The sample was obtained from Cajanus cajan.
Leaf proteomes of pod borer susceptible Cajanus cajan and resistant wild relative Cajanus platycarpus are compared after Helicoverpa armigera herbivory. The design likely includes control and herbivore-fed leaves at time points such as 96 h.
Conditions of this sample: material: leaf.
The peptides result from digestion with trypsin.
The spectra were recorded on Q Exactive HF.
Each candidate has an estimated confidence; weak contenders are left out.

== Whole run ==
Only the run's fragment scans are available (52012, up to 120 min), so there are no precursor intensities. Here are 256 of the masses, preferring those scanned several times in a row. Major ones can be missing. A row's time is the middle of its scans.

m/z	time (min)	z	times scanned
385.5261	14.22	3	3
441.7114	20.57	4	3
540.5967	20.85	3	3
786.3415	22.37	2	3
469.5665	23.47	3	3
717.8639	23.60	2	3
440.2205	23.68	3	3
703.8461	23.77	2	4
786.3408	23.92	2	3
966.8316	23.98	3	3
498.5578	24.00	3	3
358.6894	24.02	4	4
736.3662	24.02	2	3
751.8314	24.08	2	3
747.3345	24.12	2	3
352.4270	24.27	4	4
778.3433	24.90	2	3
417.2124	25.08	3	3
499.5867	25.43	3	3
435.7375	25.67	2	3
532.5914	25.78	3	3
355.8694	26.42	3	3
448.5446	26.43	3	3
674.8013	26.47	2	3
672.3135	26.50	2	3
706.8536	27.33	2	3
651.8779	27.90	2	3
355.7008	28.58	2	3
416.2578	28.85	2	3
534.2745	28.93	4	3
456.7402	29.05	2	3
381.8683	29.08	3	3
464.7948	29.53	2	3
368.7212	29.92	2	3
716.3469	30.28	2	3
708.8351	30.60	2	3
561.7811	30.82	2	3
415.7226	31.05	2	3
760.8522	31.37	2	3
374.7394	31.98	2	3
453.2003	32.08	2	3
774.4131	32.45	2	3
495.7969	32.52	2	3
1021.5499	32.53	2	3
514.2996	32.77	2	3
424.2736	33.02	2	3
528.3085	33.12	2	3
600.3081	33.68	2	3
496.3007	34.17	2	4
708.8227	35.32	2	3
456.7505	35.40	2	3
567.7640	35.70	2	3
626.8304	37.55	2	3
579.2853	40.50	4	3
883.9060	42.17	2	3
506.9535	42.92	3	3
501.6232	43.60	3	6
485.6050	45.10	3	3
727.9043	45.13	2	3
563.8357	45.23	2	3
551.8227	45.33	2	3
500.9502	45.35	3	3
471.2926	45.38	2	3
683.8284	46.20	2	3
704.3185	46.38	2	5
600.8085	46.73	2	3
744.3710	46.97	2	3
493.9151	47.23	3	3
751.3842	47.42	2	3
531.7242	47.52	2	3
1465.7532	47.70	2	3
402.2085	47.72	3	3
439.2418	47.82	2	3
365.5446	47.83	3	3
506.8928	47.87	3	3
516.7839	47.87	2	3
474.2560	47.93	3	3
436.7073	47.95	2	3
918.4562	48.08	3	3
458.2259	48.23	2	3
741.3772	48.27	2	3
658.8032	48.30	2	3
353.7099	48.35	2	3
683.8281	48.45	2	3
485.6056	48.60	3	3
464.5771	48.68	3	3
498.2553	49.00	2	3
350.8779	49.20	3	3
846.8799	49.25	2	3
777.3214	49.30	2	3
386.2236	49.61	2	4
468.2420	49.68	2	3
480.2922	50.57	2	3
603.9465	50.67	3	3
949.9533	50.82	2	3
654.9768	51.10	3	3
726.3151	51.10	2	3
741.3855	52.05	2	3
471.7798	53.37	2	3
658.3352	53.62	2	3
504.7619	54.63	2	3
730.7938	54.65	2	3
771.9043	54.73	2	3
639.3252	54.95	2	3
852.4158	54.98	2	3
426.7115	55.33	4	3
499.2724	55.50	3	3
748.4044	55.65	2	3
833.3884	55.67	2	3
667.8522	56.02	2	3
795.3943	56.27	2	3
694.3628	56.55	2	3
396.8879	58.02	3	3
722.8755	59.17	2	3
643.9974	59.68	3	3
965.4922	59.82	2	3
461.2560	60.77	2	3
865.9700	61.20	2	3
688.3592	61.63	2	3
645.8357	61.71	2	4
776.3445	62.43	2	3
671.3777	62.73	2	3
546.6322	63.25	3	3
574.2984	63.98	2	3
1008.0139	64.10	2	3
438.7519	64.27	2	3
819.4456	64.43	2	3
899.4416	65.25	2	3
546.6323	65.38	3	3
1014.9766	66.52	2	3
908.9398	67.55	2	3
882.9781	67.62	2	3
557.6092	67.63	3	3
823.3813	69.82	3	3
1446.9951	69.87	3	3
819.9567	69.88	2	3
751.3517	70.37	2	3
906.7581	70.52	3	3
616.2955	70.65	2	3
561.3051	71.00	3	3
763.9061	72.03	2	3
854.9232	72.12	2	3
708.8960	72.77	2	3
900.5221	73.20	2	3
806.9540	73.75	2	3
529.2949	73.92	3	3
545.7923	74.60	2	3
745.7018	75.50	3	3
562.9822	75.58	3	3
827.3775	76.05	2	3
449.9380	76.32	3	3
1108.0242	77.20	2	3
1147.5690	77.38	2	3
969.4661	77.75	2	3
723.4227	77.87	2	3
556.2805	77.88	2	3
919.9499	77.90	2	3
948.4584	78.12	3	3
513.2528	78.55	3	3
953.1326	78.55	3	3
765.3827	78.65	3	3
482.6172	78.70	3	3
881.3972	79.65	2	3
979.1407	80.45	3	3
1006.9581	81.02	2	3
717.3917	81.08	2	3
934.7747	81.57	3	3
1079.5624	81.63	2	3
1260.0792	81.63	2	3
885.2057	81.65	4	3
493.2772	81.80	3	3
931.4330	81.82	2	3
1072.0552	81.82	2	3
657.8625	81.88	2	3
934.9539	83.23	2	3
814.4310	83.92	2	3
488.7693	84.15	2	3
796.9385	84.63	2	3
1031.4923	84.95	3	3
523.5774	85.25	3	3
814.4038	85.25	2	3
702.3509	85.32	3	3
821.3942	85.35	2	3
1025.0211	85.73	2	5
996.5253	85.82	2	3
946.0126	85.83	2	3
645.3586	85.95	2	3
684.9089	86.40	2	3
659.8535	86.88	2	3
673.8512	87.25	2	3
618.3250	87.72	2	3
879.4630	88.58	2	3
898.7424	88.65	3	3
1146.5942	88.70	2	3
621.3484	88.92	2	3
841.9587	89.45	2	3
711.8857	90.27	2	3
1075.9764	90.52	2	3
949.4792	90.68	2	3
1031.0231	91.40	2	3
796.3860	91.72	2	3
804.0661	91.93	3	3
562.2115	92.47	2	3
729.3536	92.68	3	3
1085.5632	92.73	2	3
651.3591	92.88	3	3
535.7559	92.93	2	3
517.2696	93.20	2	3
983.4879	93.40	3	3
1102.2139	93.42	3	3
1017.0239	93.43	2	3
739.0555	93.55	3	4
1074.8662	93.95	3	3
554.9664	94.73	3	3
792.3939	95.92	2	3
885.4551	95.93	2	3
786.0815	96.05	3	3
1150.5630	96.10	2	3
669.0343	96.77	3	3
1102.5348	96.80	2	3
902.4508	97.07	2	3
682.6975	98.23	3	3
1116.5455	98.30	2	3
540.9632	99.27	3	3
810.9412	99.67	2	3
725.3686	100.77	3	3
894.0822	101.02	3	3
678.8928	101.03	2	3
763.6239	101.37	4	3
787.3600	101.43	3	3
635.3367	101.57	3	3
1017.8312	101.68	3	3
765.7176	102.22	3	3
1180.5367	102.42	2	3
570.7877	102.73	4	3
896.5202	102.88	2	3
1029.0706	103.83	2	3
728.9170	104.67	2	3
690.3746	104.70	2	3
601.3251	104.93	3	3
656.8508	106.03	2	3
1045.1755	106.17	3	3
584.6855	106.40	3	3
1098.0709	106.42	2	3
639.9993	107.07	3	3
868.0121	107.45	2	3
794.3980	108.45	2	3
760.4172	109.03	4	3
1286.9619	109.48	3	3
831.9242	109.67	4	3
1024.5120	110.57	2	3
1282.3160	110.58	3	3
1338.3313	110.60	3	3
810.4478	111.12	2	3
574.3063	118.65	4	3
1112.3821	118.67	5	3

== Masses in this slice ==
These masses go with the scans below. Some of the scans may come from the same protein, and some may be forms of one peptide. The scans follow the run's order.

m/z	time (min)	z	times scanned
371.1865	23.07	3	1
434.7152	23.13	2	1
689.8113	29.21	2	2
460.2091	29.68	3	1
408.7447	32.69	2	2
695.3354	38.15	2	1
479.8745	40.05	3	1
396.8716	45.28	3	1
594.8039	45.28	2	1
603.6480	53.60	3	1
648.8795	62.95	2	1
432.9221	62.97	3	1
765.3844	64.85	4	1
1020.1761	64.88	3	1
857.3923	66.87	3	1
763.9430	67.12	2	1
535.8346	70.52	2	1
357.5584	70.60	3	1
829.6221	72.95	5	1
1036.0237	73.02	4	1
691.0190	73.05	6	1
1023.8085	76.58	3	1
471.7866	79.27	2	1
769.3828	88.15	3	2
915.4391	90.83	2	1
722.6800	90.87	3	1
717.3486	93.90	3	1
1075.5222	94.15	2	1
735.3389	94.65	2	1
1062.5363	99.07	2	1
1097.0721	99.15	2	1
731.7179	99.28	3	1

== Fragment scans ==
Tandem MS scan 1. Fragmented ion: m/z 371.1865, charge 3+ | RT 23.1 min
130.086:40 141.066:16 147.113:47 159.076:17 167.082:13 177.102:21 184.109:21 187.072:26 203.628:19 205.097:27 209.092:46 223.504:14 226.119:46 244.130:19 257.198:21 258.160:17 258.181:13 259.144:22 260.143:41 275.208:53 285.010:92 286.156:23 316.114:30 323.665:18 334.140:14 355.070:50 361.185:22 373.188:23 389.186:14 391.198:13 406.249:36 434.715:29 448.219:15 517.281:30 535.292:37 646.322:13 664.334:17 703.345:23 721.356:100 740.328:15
Call: DKFGEEMKK
Probability correct: 99%
Protein: Adenosine kinase (KK1_013312, A0A151TIV7)
Annotated peaks: y1-NH3 (130.086), y1 (147.113), int. GE-CO (159.076), int. FG-CO (177.102), int. GE (187.072), y3 2+ (203.628), int. FG (205.097), b2-H2O (226.119), b2 (244.130), y2-H2O (257.198), y2-NH3 (258.181), y4-H2O 2+ (259.144), int. MK (260.143), y2 (275.208), int. GEE (316.114), y5-H2O 2+ (323.665), int. FGE (334.140), y6 2+ (361.185), b3-H2O (373.188), int. EMK (389.186), b3 (391.198), y3 (406.249), y7 2+ (434.715), b4 (448.219), y4-H2O (517.281), y4 (535.292), y5-H2O (646.322), y5 (664.334), y6-H2O (703.345), y6 (721.356)

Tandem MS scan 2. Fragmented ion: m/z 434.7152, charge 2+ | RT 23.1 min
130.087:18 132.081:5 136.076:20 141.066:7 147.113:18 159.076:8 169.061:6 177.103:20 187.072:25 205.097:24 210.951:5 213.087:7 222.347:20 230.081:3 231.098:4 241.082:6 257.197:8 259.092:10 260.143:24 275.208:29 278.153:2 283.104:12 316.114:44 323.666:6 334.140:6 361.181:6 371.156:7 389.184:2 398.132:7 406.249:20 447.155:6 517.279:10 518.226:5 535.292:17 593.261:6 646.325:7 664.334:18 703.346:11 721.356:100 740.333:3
Compared with scan 1, this peptide measures about 243.12 Da lighter. Shared peaks include scan 1's y1, y2, y3, y4, y5, y6 and y6 2+. Moved by the same mass: that scan's b4 to 205.097 (b2 here).
Call: FGEEMKK
Probability correct: 99%
Protein: Adenosine kinase (KK1_013312, A0A151TIV7)
Annotated peaks: y1-NH3 (130.087), y1 (147.113), int. GE-CO (159.076), int. GE-H2O (169.061), a2 (177.103), int. GE (187.072), b2 (205.097), int. EE-CO (231.098), int. EE-H2O (241.082), y2-H2O (257.197), int. EE (259.092), int. MK (260.143), y2 (275.208), int. GEE (316.114), y5-H2O 2+ (323.666), b3 (334.140), y6 2+ (361.181), int. EMK (389.184), y3 (406.249), int. GEEM (447.155), y4-H2O (517.279), int. EEMK (518.226), y4 (535.292), y5-H2O (646.325), y5 (664.334), y6-H2O (703.346), y6 (721.356)

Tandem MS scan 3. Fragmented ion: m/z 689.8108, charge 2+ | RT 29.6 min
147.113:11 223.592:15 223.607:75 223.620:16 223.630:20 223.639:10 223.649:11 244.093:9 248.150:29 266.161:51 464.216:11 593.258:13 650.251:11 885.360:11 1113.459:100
Call: HKPMYEEMGEK
Probability correct: 99%
Protein: a variant or close relative of Adenosine kinase (KK1_013312, A0A151TIV7)
Annotated peaks: y1 (147.113), b2-H2O (248.150), b2 (266.161), y4 (464.216), y5 (593.258), int. PMYEE (650.251), y7 (885.360), y9 (1113.459)

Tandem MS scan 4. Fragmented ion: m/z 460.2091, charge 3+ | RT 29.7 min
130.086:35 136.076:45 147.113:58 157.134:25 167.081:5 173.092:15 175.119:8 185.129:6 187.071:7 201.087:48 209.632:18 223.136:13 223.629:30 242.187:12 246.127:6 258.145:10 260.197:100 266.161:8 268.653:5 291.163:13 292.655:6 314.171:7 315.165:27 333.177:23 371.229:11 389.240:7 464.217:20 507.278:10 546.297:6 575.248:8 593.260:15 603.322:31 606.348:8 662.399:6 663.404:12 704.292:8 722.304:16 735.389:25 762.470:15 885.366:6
The same neutral mass as scan 3, at another charge and at about the same time. The peaks in common include that scan's b2, y1, y4, y5 and y7.
Call: HKPMYEEMGEK
Probability correct: 99%
Protein: a variant or close relative of Adenosine kinase (KK1_013312, A0A151TIV7)
Annotated peaks: y1-NH3 (130.086), imm Y (136.076), y1 (147.113), y2-H2O (258.145), b2 (266.161), y3-H2O (315.165), y3 (333.177), y4 (464.217), y5-H2O (575.248), y5 (593.260), y6-H2O (704.292), y6 (722.304), y7 (885.366)

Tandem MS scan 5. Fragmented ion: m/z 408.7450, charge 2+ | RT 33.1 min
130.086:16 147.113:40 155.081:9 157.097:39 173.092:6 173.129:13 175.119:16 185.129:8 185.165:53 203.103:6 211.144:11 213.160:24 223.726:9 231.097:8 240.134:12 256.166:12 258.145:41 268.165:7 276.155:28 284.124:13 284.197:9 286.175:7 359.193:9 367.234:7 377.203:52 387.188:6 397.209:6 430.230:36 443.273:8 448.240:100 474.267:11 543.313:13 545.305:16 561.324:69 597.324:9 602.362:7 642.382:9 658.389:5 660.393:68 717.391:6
Call: GVVIATEK
Probability correct: 99%
Protein: Proteasome subunit alpha type (KK1_036760, A0A151RH74)
Annotated peaks: y1-NH3 (130.086), y1 (147.113), int. AT-H2O (155.081), b2 (157.097), int. AT (173.092), int. IA (185.129), int. VI-CO (185.165), int. TE-CO (203.103), int. VI (213.160), int. TE (231.097), b3 (256.166), y2-H2O (258.145), int. IAT-H2O (268.165), y2 (276.155), int. VIA (284.197), int. IAT (286.175), y3-H2O (359.193), y3 (377.203), y4-H2O (430.230), y4 (448.240), y5-H2O (543.313), y5 (561.324), y6-H2O (642.382), y6 (660.393)

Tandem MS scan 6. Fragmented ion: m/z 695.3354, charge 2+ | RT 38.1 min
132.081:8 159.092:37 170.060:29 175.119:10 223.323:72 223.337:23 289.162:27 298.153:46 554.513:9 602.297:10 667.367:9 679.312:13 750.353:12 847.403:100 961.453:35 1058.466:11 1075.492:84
Call: WKNNPANFENR
Probability correct: 99%
Protein: Acetyl-CoA carboxylase (KK1_025241, A0A151SDE1)
Annotated peaks: imm W (159.092), y1 (175.119), y2 (289.162), b2-NH3 (298.153), y10 2+ (602.297), y5 (679.312), y6 (750.353), y7 (847.403), y8 (961.453), y9-NH3 (1058.466), y9 (1075.492)

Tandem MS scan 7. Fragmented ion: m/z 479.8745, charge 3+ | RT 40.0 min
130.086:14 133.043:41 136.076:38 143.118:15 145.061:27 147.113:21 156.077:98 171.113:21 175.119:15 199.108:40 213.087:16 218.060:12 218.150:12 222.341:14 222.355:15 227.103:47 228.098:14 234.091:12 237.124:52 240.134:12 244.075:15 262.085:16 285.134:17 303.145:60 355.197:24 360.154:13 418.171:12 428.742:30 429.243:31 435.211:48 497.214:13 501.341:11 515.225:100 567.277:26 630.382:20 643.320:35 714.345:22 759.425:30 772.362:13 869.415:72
Call: unknown

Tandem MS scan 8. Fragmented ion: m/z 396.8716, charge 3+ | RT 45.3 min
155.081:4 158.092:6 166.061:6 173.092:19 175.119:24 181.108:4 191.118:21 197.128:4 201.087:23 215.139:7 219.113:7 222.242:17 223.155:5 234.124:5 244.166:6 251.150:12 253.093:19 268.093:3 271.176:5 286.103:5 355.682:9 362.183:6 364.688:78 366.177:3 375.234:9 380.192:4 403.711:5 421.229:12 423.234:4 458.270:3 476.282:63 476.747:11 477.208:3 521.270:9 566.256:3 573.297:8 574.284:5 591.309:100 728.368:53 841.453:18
Call: FAELHDTSLR
Probability correct: 99%
Protein: Acetyl-CoA carboxylase (KK1_025241, A0A151SDE1)
Annotated peaks: y1-NH3 (158.092), int. AE-CO (173.092), y1 (175.119), a2 (191.118), int. AE (201.087), b2 (219.113), int. LH-CO (223.155), int. LH (251.150), int. HD (253.093), y2-NH3 (271.176), y6-H2O 2+ (355.682), int. ELH-H2O (362.183), y6 2+ (364.688), int. LHD (366.177), y3 (375.234), int. ELH (380.192), y7 2+ (421.229), y4-H2O (458.270), y4 (476.282), y8-H2O 2+ (476.747), y9 2+ (521.270), y5-H2O (573.297), y5-NH3 (574.284), y5 (591.309), y6 (728.368), y7 (841.453)

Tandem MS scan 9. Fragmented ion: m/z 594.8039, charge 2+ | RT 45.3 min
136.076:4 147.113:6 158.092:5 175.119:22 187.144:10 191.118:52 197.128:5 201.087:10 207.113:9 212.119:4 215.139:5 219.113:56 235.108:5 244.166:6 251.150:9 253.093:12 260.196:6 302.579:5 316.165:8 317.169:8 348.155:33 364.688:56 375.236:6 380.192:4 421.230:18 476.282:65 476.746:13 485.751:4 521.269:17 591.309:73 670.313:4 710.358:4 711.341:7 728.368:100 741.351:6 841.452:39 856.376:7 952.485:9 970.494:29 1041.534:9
Same neutral mass as scan 8, at another charge and at about the same time. The peaks in common include scan 8's y3, y4, y5, y6, y6 2+, y7, y7 2+ and y9 2+.
Call: FAELHDTSLR
Probability correct: 99%
Protein: Acetyl-CoA carboxylase (KK1_025241, A0A151SDE1)
Annotated peaks: y1-NH3 (158.092), y1 (175.119), a2 (191.118), int. AE (201.087), b2 (219.113), int. LH (251.150), int. HD (253.093), b3 (348.155), y6 2+ (364.688), y3 (375.236), int. ELH (380.192), y7 2+ (421.230), y4 (476.282), y8-H2O 2+ (476.746), y8 2+ (485.751), y9 2+ (521.269), y5 (591.309), y6-H2O (710.358), y6-NH3 (711.341), y6 (728.368), y7 (841.452), y8-H2O (952.485), y8 (970.494), y9 (1041.534)

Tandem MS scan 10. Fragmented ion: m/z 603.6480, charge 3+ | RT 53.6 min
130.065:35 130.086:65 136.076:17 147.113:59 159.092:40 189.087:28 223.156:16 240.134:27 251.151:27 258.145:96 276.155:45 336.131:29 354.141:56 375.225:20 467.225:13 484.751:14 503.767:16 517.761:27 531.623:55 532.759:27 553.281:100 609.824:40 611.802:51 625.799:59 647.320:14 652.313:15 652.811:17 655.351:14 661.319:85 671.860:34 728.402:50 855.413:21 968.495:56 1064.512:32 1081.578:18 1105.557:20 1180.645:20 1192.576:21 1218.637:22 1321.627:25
Call: SEHLTRPENWALVEK
Probability correct: 99%
Protein: Adenosine kinase (KK1_013312, A0A151TIV7)
Annotated peaks: y1-NH3 (130.086), y1 (147.113), imm W (159.092), a2 (189.087), int. HL-CO (223.156), int. HL (251.151), y2-H2O (258.145), y2 (276.155), b3-H2O (336.131), b3 (354.141), y3 (375.225), b4 (467.225), y13 3+ (531.623), b9 2+ (532.759), b10 2+ (625.799), b11-H2O 2+ (652.313), b11-NH3 2+ (652.811), b11 2+ (661.319), y11 2+ (671.860), y12 2+ (728.402), b9 (1064.512), b11 (1321.627)

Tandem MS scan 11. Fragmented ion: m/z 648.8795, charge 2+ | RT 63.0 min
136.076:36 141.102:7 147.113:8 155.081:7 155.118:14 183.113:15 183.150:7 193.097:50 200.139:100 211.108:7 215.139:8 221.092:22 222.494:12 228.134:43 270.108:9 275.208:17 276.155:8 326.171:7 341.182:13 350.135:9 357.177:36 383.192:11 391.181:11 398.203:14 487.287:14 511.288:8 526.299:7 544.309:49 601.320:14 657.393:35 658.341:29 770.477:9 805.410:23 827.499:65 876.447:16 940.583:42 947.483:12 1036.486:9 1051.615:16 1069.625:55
Call: NIEIGIIGPDKK
Probability correct: 99%
Protein: Proteasome subunit alpha type (KK1_036760, A0A151RH74)
Annotated peaks: y1 (147.113), int. GP (155.081), a2 (200.139), b2-NH3 (211.108), b2 (228.134), int. GPD (270.108), y2 (275.208), int. PDK (341.182), b3 (357.177), int. IGPD (383.192), int. GPDK (398.203), y4 (487.287), y5-H2O (526.299), y5 (544.309), y6 (657.393), y7 (770.477), y8 (827.499), y9 (940.583), y10-H2O (1051.615), y10 (1069.625)
Apparently also in the isolation window: GYEAAFGPIDEK, charge 2, m/z 648.81; its peaks: b2 (221.092), y2 (276.155), b3 (350.135), y3 (391.181), y5 (601.320), y6 (658.341), y7 (805.410), y8 (876.447), y9 (947.483)

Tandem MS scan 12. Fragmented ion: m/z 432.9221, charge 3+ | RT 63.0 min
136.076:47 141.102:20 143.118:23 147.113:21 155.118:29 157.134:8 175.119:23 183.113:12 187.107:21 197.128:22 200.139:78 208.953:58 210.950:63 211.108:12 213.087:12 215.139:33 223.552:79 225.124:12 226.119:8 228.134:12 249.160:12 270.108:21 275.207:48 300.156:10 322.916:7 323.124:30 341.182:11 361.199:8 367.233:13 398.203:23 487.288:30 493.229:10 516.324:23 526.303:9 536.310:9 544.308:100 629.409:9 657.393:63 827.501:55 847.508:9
Same neutral mass as scan 11, at another charge and at about the same time. Recurring here: scan 11's b2, y1, y2, y4, y5, y6 and y8.
Call: NIEIGIIGPDKK
Probability correct: 99%
Protein: Proteasome subunit alpha type (KK1_036760, A0A151RH74)
Annotated peaks: y1 (147.113), y3-NH3 2+ (187.107), a2 (200.139), b2-NH3 (211.108), int. PD (213.087), b2 (228.134), int. GPD (270.108), y2 (275.207), int. EIG (300.156), int. PDK (341.182), int. GPDK (398.203), y4 (487.288), y5-H2O (526.303), y5 (544.308), y6 (657.393), y8 (827.501)

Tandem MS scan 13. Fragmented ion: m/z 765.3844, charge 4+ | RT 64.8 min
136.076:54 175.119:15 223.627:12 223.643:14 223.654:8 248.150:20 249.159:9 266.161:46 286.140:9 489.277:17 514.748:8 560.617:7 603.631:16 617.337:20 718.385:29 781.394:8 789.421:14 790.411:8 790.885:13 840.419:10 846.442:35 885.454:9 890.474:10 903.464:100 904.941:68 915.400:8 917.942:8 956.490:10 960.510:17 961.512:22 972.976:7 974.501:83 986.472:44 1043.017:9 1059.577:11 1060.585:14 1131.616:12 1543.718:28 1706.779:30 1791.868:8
Call: HKPMYEELANRPNVEYIAGGATQNSIR
Probability correct: 99%
Protein: Adenosine kinase (KK1_013312, A0A151TIV7)
Annotated peaks: imm Y (136.076), y1 (175.119), b2-H2O (248.150), b2 (266.161), y4 (489.277), b8 2+ (514.748), b14 3+ (560.617), b15 3+ (603.631), y5 (617.337), y6 (718.385), y7 (789.421), b13 2+ (790.885), b14 2+ (840.419), y8 (846.442), y9-H2O (885.454), y9 (903.464), b15 2+ (904.941), b7 (915.400), y10-H2O (956.490), y10 (974.501), b16 2+ (986.472), b17 2+ (1043.017)

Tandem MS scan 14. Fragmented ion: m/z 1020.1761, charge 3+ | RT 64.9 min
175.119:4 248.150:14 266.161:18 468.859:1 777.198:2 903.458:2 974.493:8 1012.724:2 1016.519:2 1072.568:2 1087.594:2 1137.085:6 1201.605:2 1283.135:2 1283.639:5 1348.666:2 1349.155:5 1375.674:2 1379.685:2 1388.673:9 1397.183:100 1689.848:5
The same neutral mass as scan 13, at another charge and at about the same time. Shared peaks include that scan's b2, y1, y9 and y10.
Call: HKPMYEELANRPNVEYIAGGATQNSIR
Probability correct: 90%
Protein: Adenosine kinase (KK1_013312, A0A151TIV7)
Annotated peaks: y1 (175.119), b2-H2O (248.150), b2 (266.161), y9 (903.458), y10 (974.493), y20 2+ (1072.568), y11 (1087.594), y21 2+ (1137.085), y22 2+ (1201.605), y23 2+ (1283.135), y24 2+ (1348.666), y13 (1379.685), y25-NH3 2+ (1388.673), y25 2+ (1397.183), y16 (1689.848)

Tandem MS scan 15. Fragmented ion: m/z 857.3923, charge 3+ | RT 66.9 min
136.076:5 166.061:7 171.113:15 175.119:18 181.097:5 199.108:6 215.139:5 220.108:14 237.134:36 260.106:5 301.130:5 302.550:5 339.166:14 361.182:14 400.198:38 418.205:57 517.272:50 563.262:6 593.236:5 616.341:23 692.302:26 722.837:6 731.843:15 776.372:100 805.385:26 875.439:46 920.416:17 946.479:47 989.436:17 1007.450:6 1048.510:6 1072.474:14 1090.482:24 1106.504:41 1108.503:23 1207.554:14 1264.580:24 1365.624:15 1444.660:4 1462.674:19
Call: VHYYEIDSTPTGTC[Carbamidomethyl]AVC[Carbamidomethyl]VVGGER
Probability correct: 99%
Protein: Adenosine kinase (KK1_013312, A0A151TIV7)
Annotated peaks: imm Y (136.076), int. AV (171.113), y1 (175.119), y3 2+ (181.097), int. TP (199.108), b2 (237.134), int. VC[Carbamidomethyl] (260.106), int. HY (301.130), y3 (361.182), b3 (400.198), y4 (418.205), y5 (517.272), b4 (563.262), int. HYYE (593.236), y6 (616.341), b5 (692.302), y14-H2O 2+ (722.837), y14 2+ (731.843), y7 (776.372), b6 (805.385), y8 (875.439), b7 (920.416), y9 (946.479), b8-H2O (989.436), b8 (1007.450), b9-H2O (1090.482), y10 (1106.504), b9 (1108.503), y11 (1207.554), y12 (1264.580), y13 (1365.624), y14-H2O (1444.660), y14 (1462.674)

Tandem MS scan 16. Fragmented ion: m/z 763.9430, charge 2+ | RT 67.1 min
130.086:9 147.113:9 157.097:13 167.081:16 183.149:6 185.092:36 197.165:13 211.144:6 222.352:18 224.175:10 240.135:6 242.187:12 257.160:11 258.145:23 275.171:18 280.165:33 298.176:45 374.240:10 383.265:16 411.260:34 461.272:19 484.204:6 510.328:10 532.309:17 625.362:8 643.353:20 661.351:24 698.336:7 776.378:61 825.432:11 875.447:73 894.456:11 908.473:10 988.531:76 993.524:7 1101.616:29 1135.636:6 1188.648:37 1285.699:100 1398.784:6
Call: KLPSILVDEASVQK
Probability correct: 99%
Protein: Proteasome subunit alpha type (KK1_036760, A0A151RH74)
Annotated peaks: y1-NH3 (130.086), y1 (147.113), int. PS-CO (157.097), int. PS-H2O (167.081), int. LP-CO (183.149), int. PS (185.092), int. LP (211.144), b2-H2O (224.175), b2 (242.187), y2-H2O (257.160), y2-NH3 (258.145), y2 (275.171), int. LPS-H2O (280.165), int. LPS (298.176), y3 (374.240), int. LPSI (411.260), y4 (461.272), int. PSILV (510.328), y5 (532.309), y12 2+ (643.353), y6 (661.351), y7 (776.378), y8 (875.447), y9 (988.531), y10 (1101.616), b11-H2O (1135.636), y11 (1188.648), y12 (1285.699), y13 (1398.784)

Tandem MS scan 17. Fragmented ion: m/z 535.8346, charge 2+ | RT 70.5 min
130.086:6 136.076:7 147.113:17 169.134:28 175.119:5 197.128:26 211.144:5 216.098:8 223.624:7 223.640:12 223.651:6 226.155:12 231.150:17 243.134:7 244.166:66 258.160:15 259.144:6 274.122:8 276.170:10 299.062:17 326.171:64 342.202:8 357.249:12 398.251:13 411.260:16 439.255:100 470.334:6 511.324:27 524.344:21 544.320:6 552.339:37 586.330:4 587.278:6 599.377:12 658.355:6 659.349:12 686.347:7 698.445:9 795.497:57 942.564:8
Call: KFPVELLPK
Probability correct: 99%
Protein: a variant or close relative of Adenosine kinase (KK1_013312, A0A151TIV7)
Annotated peaks: y1-NH3 (130.086), y1 (147.113), y2-H2O (226.155), y2 (244.166), b2-H2O (258.160), b2-NH3 (259.144), b2 (276.170), int. PVE (326.171), int. VEL (342.202), y3 (357.249), y7 2+ (398.251), int. PVEL (439.255), y4 (470.334), int. PVELL (552.339), y5 (599.377), y6 (698.445), y7 (795.497), y8 (942.564)

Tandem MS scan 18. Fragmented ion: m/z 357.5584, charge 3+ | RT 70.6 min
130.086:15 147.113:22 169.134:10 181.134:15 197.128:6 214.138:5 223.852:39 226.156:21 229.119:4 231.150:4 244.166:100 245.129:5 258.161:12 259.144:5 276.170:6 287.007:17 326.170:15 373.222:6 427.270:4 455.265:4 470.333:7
The same neutral mass as scan 17, at another charge and at about the same time. Recurring here: that scan's b2, y1, y2 and y4.
Call: KFPVELLPK
Probability correct: 99%
Protein: a variant or close relative of Adenosine kinase (KK1_013312, A0A151TIV7)
Annotated peaks: y1-NH3 (130.086), y1 (147.113), int. PV-CO (169.134), int. PV (197.128), y2-H2O (226.156), int. VE (229.119), y2 (244.166), int. FP (245.129), b2-H2O (258.161), b2-NH3 (259.144), b2 (276.170), int. PVE (326.170), b3 (373.222), b4-NH3 (455.265), y4 (470.333)

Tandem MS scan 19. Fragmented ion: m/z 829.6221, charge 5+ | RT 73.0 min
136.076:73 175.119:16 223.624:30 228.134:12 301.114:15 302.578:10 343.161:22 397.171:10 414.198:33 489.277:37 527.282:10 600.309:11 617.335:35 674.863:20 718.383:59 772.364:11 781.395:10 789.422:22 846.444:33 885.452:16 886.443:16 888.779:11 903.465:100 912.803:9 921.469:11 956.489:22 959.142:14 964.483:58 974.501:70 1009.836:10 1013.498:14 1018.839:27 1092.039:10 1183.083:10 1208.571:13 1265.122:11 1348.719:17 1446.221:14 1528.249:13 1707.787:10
Call: LNDAILAEDKHKPMYEELANRPNVEYIAGGATQNSIR as its M+3 isotope
Probability correct: 85%
Protein: Adenosine kinase (KK1_013312, A0A151TIV7)
Annotated peaks: imm Y (136.076), y1 (175.119), b2 (228.134), int. NDA (301.114), b3 (343.161), b4-NH3 (397.171), b4 (414.198), y4 (489.277), b5 (527.282), y5-NH3 (600.309), y5 (617.335), b12 2+ (674.863), y6 (718.383), y7 (789.422), y8 (846.444), y9-H2O (885.452), y9-NH3 (886.443), y9 (903.465), b24 3+ (921.469), y10-H2O (956.489), b25 3+ (964.483), y10 (974.501), b26 3+ (1018.839), b12 (1348.719), b25 2+ (1446.221)

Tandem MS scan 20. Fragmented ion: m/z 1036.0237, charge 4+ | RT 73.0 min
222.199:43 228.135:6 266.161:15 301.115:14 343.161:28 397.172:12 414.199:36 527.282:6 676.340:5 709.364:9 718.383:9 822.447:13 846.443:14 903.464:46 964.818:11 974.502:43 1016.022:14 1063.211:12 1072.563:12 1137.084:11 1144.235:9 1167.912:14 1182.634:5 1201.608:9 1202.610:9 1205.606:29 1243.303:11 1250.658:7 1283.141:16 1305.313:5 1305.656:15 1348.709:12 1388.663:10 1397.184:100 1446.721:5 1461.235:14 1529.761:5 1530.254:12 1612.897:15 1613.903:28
Relative to scan 13, this peptide measures about 1082.56 Da heavier. Recurring here: that scan's y6, y8, y9 and y10.
Call: LNDAILAEDKHKPMYEELANRPNVEYIAGGATQNSIR
Probability correct: 99%
Protein: Adenosine kinase (KK1_013312, A0A151TIV7)
Annotated peaks: b2 (228.135), int. KH (266.161), int. NDA (301.115), b3 (343.161), b4-NH3 (397.172), b4 (414.199), b5 (527.282), y6 (718.383), y8 (846.443), y9 (903.464), y10 (974.502), y19 2+ (1016.022), y20 2+ (1072.563), y21 2+ (1137.084), y30 3+ (1144.235), y31 3+ (1167.912), y22 2+ (1201.608), b11-H2O (1202.610), y32 3+ (1205.606), y33 3+ (1243.303), y12 (1250.658), y23 2+ (1283.141), y35 3+ (1305.313), y35 3+ iso1 (1305.656), y25-NH3 2+ (1388.663), y25 2+ (1397.184), y26 2+ (1461.235), y27 2+ (1529.761), y27 2+ iso1 (1530.254)

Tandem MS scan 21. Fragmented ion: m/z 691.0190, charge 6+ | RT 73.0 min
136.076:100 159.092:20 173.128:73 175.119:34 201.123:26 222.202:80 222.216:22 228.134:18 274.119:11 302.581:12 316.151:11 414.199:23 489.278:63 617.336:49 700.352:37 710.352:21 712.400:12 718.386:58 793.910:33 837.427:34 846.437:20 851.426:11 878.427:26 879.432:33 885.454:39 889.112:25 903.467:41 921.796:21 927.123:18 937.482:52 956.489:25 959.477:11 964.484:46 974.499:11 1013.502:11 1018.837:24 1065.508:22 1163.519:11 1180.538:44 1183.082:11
The same neutral mass as scan 20, in a different charge state and at about the same time. Shared peaks include that scan's b2, b4, y6, y8, y9 and y10.
Call: LNDAILAEDKHKPMYEELANRPNVEYIAGGATQNSIR
Probability correct: 90%
Protein: Adenosine kinase (KK1_013312, A0A151TIV7)
Annotated peaks: imm Y (136.076), int. SI-CO (173.128), y1 (175.119), int. SI (201.123), b2 (228.134), b4 (414.199), y4 (489.278), y5 (617.336), y6 (718.386), y8 (846.437), y9-H2O (885.454), y9 (903.467), y10-H2O (956.489), b25 3+ (964.484), y10 (974.499), b26 3+ (1018.837)

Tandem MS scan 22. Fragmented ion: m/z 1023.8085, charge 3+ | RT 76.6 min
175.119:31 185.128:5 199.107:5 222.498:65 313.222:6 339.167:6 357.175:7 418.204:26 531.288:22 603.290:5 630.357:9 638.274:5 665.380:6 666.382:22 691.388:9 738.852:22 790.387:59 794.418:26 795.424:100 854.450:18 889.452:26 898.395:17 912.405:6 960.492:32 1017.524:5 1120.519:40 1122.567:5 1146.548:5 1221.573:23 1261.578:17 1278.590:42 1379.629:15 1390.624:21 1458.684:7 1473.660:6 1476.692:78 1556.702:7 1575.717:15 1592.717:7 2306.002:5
Call: LAGVNVHYYEDETTPTGTC[Carbamidomethyl]AVC[Carbamidomethyl]VLGGER as its M+1 isotope
Probability correct: 99%
Protein: a variant or close relative of Adenosine kinase (KK1_013312, A0A151TIV7)
Annotated peaks: y1 (175.119), b2 (185.128), int. TP (199.107), int. TPTG (357.175), y4 (418.204), y5 (531.288), y6 (630.357), b7 (691.388), y14 2+ (738.852), y7 (790.387), b8 (854.450), y8 (889.452), y9 (960.492), b9 (1017.524), y10 (1120.519), b10 (1146.548), y11 (1221.573), b11 (1261.578), y12 (1278.590), y13 (1379.629), b12 (1390.624), y14-H2O (1458.684), b13-H2O (1473.660), y14 (1476.692), b14 (1592.717)

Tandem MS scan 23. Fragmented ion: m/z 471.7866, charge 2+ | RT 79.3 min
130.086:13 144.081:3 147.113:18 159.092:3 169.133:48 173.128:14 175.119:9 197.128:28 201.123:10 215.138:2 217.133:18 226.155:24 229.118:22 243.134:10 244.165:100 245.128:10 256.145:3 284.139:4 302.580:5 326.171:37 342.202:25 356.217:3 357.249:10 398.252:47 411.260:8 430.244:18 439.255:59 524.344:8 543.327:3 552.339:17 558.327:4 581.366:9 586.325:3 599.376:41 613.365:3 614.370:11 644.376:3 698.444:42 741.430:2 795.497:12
Against scan 18, the neutral mass is about 128.09 Da lighter. The peaks in common include that scan's y1 and y2. Moved by the same mass: that scan's b3 to 245.128 (b2 here).
Call: FPVELLPK
Probability correct: 99%
Protein: a variant or close relative of Adenosine kinase (KK1_013312, A0A151TIV7)
Annotated peaks: y1-NH3 (130.086), y1 (147.113), int. PV-CO (169.133), int. PV (197.128), int. VE-CO (201.123), int. EL-CO (215.138), a2 (217.133), y2-H2O (226.155), int. VE (229.118), int. EL (243.134), y2 (244.165), b2 (245.128), int. PVE (326.171), int. VEL (342.202), int. ELL (356.217), y3 (357.249), y7 2+ (398.252), int. PVEL (439.255), int. PVELL (552.339), a5 (558.327), y5-H2O (581.366), b5 (586.325), y5 (599.376), y6 (698.444), y7 (795.497)

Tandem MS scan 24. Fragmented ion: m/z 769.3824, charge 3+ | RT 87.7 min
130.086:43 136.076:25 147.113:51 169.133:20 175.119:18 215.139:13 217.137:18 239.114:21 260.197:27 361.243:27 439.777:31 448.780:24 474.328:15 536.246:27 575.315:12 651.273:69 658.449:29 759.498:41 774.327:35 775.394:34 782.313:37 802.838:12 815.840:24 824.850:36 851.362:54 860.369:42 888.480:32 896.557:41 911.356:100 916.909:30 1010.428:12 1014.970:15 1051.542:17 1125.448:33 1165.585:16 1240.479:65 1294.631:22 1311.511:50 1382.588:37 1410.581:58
Call: RYTDDMEVDDAVHTAILTLK
Probability correct: 99%
Protein: Proteasome subunit alpha type (KK1_036760, A0A151RH74)
Annotated peaks: y1-NH3 (130.086), imm Y (136.076), y1 (147.113), int. LT (215.139), int. HT (239.114), y2 (260.197), y3 (361.243), y8-H2O 2+ (439.777), y8 2+ (448.780), y4 (474.328), b4 (536.246), b5 (651.273), y6 (658.449), y7 (759.498), b13 2+ (774.327), b6 (782.313), b14-H2O 2+ (815.840), b14 2+ (824.850), b15-H2O 2+ (851.362), b15 2+ (860.369), y8 (896.557), b7 (911.356), b16 2+ (916.909), b8 (1010.428), b18-H2O 2+ (1014.970), b9 (1125.448), b10 (1240.479), b11 (1311.511), a12 (1382.588), b12 (1410.581)

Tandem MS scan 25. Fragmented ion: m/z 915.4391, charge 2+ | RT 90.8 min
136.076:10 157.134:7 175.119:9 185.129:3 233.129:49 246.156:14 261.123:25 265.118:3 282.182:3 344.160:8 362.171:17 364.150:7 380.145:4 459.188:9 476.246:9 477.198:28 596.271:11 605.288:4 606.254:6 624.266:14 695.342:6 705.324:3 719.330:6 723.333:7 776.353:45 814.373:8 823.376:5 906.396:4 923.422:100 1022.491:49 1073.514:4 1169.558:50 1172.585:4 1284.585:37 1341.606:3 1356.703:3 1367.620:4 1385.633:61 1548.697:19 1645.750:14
Call: ALPYTDFVFGNETEAR
Probability correct: 99%
Protein: a variant or close relative of Adenosine kinase (KK1_013312, A0A151TIV7)
Annotated peaks: imm Y (136.076), a2 (157.134), y1 (175.119), b2 (185.129), int. PY-CO (233.129), y2 (246.156), int. PY (261.123), int. YT (265.118), b3 (282.182), int. PYT-H2O (344.160), int. PYT (362.171), int. TDF (364.150), int. YTD (380.145), y4 (476.246), int. PYTD (477.198), y5 (605.288), int. PYTDF (624.266), y6 (719.330), int. PYTDFV (723.333), y7 (776.353), y14-H2O 2+ (814.373), y14 2+ (823.376), y8-NH3 (906.396), y8 (923.422), y9 (1022.491), y10 (1169.558), y11 (1284.585), y12-H2O (1367.620), y12 (1385.633), y13 (1548.697), y14 (1645.750)

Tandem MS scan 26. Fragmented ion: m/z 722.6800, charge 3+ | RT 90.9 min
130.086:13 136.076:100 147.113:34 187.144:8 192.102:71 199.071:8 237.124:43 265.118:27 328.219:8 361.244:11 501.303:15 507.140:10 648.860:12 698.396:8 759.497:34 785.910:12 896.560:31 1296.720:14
Against scan 24, this peptide measures about 140.11 Da lighter. Recurring here: scan 24's y1, y3, y7 and y8.
Call: YTDDM[Oxidation]EVDDAVHTAILTLK
Probability correct: 90%
Protein: Proteasome subunit alpha type (KK1_036760, A0A151RH74)
Annotated peaks: y1-NH3 (130.086), imm Y (136.076), y1 (147.113), a2 (237.124), b2 (265.118), y3 (361.244), int. DDM[Oxidation]E (507.140), y12 2+ (648.860), y13 2+ (698.396), y7 (759.497), y8 (896.560), y12 (1296.720)

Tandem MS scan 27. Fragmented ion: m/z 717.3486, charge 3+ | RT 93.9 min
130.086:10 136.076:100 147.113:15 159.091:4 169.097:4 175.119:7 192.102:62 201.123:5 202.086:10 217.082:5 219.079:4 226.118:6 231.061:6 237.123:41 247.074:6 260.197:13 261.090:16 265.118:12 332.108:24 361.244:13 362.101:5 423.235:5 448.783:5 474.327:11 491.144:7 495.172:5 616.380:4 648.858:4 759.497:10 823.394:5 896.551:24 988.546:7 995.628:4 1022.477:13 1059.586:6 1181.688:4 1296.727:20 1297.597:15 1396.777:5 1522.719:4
Against scan 26, the neutral mass is about 15.99 Da lighter. The peaks in common include scan 26's b2, y1, y3, y7, y8 and y12 2+.
Call: YTDDMEVDDAVHTAILTLK
Probability correct: 99%
Protein: Proteasome subunit alpha type (KK1_036760, A0A151RH74)
Annotated peaks: y1-NH3 (130.086), imm Y (136.076), y1 (147.113), int. TD (217.082), int. DM-CO (219.079), int. DD (231.061), a2 (237.123), int. DM (247.074), y2 (260.197), int. ME (261.090), b2 (265.118), int. TDD (332.108), y3 (361.244), int. DDM (362.101), int. HTAI (423.235), y8 2+ (448.783), y4 (474.327), int. DDME (491.144), b4 (495.172), y12 2+ (648.858), y7 (759.497), y8 (896.551), y9 (995.628), y11 (1181.688)

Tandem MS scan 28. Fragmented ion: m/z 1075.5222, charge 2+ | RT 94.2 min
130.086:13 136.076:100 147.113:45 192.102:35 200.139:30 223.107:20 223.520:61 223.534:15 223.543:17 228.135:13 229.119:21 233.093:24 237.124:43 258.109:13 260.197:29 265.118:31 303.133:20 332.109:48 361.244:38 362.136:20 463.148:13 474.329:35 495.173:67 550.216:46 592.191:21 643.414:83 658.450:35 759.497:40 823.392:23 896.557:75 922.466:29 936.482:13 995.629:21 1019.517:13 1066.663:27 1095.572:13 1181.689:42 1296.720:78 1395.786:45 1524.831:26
The same neutral mass as scan 27, at another charge and at about the same time. The peaks in common include that scan's y1, y2, y3, y4, y7, y8, y9 and y11.
Call: YTDDMEVDDAVHTAILTLK
Probability correct: 99%
Protein: Proteasome subunit alpha type (KK1_036760, A0A151RH74)
Annotated peaks: y1-NH3 (130.086), imm Y (136.076), y1 (147.113), int. EV (229.119), a2 (237.124), y2 (260.197), b2 (265.118), int. TDD (332.109), y3 (361.244), b3-H2O (362.136), int. TDDM (463.148), y4 (474.329), b4 (495.173), y6 (658.450), y7 (759.497), y8 (896.557), y9 (995.629), y10 (1066.663), y11 (1181.689), y12 (1296.720), y13 (1395.786), y14 (1524.831)

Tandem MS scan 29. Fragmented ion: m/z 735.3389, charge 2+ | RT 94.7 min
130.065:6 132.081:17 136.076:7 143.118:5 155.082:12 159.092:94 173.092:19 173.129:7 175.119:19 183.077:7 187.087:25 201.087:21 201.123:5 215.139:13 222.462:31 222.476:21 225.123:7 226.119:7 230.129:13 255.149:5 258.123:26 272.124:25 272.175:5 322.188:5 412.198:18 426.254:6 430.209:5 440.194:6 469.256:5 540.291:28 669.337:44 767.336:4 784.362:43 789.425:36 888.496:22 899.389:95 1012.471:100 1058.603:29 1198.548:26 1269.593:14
Call: E[Methyl]GAWLDDEAFFR
Probability correct: 90%
Protein: Acetyl-CoA carboxylase (KK1_025241, A0A151SDE1)
Annotated peaks: imm W (159.092), a2 (173.092), y1 (175.119), b2-H2O (183.077), b2 (201.087), int. AW-CO (230.129), int. AW (258.123), b3 (272.124), y2 (322.188), b4-H2O (440.194), y3 (469.256), y4 (540.291), y5 (669.337), y6-NH3 (767.336), y6 (784.362), y7 (899.389), y8 (1012.471), y9 (1198.548), y10 (1269.593)

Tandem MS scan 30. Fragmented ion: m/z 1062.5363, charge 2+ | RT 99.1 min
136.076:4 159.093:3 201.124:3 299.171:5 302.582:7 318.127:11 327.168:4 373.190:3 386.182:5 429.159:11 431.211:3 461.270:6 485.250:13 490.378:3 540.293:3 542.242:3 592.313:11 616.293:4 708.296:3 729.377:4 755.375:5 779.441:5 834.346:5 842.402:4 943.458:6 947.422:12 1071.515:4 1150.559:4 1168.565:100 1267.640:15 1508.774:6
Call: VAQWMLQVPGATSYMGSIGK
Probability correct: 99%
Protein: a variant or close relative of Adenosine kinase (KK1_013312, A0A151TIV7)
Annotated peaks: imm Y (136.076), imm W (159.093), int. SI (201.124), b3 (299.171), int. WM (318.127), int. PGAT (327.168), int. MLQ (373.190), int. AQW (386.182), int. WML (431.211), y5 (461.270), b4 (485.250), y6 (592.313), b5 (616.293), b6 (729.377), y7 (755.375), y8 (842.402), y9 (943.458), y11 (1071.515), y12-H2O (1150.559), y12 (1168.565), y13 (1267.640), y15 (1508.774)

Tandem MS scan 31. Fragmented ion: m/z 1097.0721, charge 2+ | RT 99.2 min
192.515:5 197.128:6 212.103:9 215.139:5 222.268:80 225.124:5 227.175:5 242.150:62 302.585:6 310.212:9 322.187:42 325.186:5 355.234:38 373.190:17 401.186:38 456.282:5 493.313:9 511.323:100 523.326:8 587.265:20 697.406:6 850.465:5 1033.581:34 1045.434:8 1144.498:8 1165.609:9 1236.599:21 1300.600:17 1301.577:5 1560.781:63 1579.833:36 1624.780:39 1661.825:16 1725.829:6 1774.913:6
Call: IQLLTPNIGVVYSGM[Oxidation]GPDFR
Probability correct: 90%
Protein: Proteasome subunit alpha type (KK1_036760, A0A151RH74)
Annotated peaks: b2-NH3 (225.124), b2 (242.150), y2 (322.187), int. PNI (325.186), b3 (355.234), int. QLLT (456.282), y9 (1045.434), y10 (1144.498), y12-CH4SO (1236.599), y12 (1300.600), y15-CH4SO (1560.781), y15 (1624.780), y16-CH4SO (1661.825), y16 (1725.829), y17-CH4SO (1774.913)

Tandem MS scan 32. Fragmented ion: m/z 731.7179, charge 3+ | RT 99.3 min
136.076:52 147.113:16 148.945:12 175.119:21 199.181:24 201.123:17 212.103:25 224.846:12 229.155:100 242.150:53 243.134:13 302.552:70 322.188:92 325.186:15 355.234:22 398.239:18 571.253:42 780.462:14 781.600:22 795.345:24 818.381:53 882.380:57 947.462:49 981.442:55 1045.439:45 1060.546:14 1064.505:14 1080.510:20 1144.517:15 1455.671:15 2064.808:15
Same neutral mass as scan 31, in a different charge state and at about the same time. Shared peaks include scan 31's b2, b3, y2, y9 and y10.
Call: IQLLTPNIGVVYSGM[Oxidation]GPDFR
Probability correct: 90%
Protein: Proteasome subunit alpha type (KK1_036760, A0A151RH74)
Annotated peaks: imm Y (136.076), y1 (175.119), b2 (242.150), y2 (322.188), int. PNI (325.186), b3 (355.234), b7 (780.462), y7 (795.345), y8-CH4SO (818.381), y8 (882.380), y9-CH4SO (981.442), y9 (1045.439), y10-CH4SO (1080.510), y10 (1144.517)

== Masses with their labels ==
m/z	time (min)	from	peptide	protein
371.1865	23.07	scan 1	DKFGEEMKK	Adenosine kinase (A0A151TIV7)
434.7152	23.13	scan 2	FGEEMKK	Adenosine kinase (A0A151TIV7)
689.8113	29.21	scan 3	HKPMYEEMGEK	a variant or close relative of Adenosine kinase (A0A151TIV7)
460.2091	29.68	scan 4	HKPMYEEMGEK	a variant or close relative of Adenosine kinase (A0A151TIV7)
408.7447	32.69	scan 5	GVVIATEK	Proteasome subunit alpha type (A0A151RH74)
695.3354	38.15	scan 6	WKNNPANFENR	Acetyl-CoA carboxylase (A0A151SDE1)
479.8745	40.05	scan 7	no label	-
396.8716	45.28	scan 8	FAELHDTSLR	Acetyl-CoA carboxylase (A0A151SDE1)
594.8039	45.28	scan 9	FAELHDTSLR	Acetyl-CoA carboxylase (A0A151SDE1)
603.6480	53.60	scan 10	SEHLTRPENWALVEK	Adenosine kinase (A0A151TIV7)
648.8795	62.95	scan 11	NIEIGIIGPDKK	Proteasome subunit alpha type (A0A151RH74)
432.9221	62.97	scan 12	NIEIGIIGPDKK	Proteasome subunit alpha type (A0A151RH74)
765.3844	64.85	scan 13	HKPMYEELANRPNVEYIAGGATQNSIR	Adenosine kinase (A0A151TIV7)
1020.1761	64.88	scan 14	HKPMYEELANRPNVEYIAGGATQNSIR	Adenosine kinase (A0A151TIV7)
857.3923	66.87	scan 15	VHYYEIDSTPTGTC[Carbamidomethyl]AVC[Carbamidomethyl]VVGGER	Adenosine kinase (A0A151TIV7)
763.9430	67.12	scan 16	KLPSILVDEASVQK	Proteasome subunit alpha type (A0A151RH74)
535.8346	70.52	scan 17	KFPVELLPK	a variant or close relative of Adenosine kinase (A0A151TIV7)
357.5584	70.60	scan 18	KFPVELLPK	a variant or close relative of Adenosine kinase (A0A151TIV7)
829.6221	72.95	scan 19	LNDAILAEDKHKPMYEELANRPNVEYIAGGATQNSIR as its M+3 isotope	Adenosine kinase (A0A151TIV7)
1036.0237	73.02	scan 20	LNDAILAEDKHKPMYEELANRPNVEYIAGGATQNSIR	Adenosine kinase (A0A151TIV7)
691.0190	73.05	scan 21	LNDAILAEDKHKPMYEELANRPNVEYIAGGATQNSIR	Adenosine kinase (A0A151TIV7)
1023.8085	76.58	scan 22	LAGVNVHYYEDETTPTGTC[Carbamidomethyl]AVC[Carbamidomethyl]VLGGER as its M+1 isotope	a variant or close relative of Adenosine kinase (A0A151TIV7)
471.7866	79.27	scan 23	FPVELLPK	a variant or close relative of Adenosine kinase (A0A151TIV7)
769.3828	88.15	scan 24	RYTDDMEVDDAVHTAILTLK	Proteasome subunit alpha type (A0A151RH74)
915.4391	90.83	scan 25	ALPYTDFVFGNETEAR	a variant or close relative of Adenosine kinase (A0A151TIV7)
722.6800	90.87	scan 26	YTDDM[Oxidation]EVDDAVHTAILTLK	Proteasome subunit alpha type (A0A151RH74)
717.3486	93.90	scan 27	YTDDMEVDDAVHTAILTLK	Proteasome subunit alpha type (A0A151RH74)
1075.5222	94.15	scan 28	YTDDMEVDDAVHTAILTLK	Proteasome subunit alpha type (A0A151RH74)
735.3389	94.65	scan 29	E[Methyl]GAWLDDEAFFR	Acetyl-CoA carboxylase (A0A151SDE1)
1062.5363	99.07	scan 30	VAQWMLQVPGATSYMGSIGK	a variant or close relative of Adenosine kinase (A0A151TIV7)
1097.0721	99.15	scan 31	IQLLTPNIGVVYSGM[Oxidation]GPDFR	Proteasome subunit alpha type (A0A151RH74)
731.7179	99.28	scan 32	IQLLTPNIGVVYSGM[Oxidation]GPDFR	Proteasome subunit alpha type (A0A151RH74)

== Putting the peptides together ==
- Scans 1, 2, 3, 4, 10, 13, 14, 15, 17, 18, 19, 20, 21, 22, 23, 25 and 30: 12 peptides of Adenosine kinase (KK1_013312, A0A151TIV7) or of its close relatives.
- Scans 5, 11, 12, 16, 24, 26, 27, 28, 31 and 32: 6 peptides of Proteasome subunit alpha type (KK1_036760, A0A151RH74). These scans cover residues 43-84, 177-196 and 207-218 of its 235 residues.
- Scans 6, 8, 9 and 29: 3 peptides of Acetyl-CoA carboxylase (KK1_025241, A0A151SDE1). These scans cover residues 2124-2133 and 2174-2196 of its 2250 residues.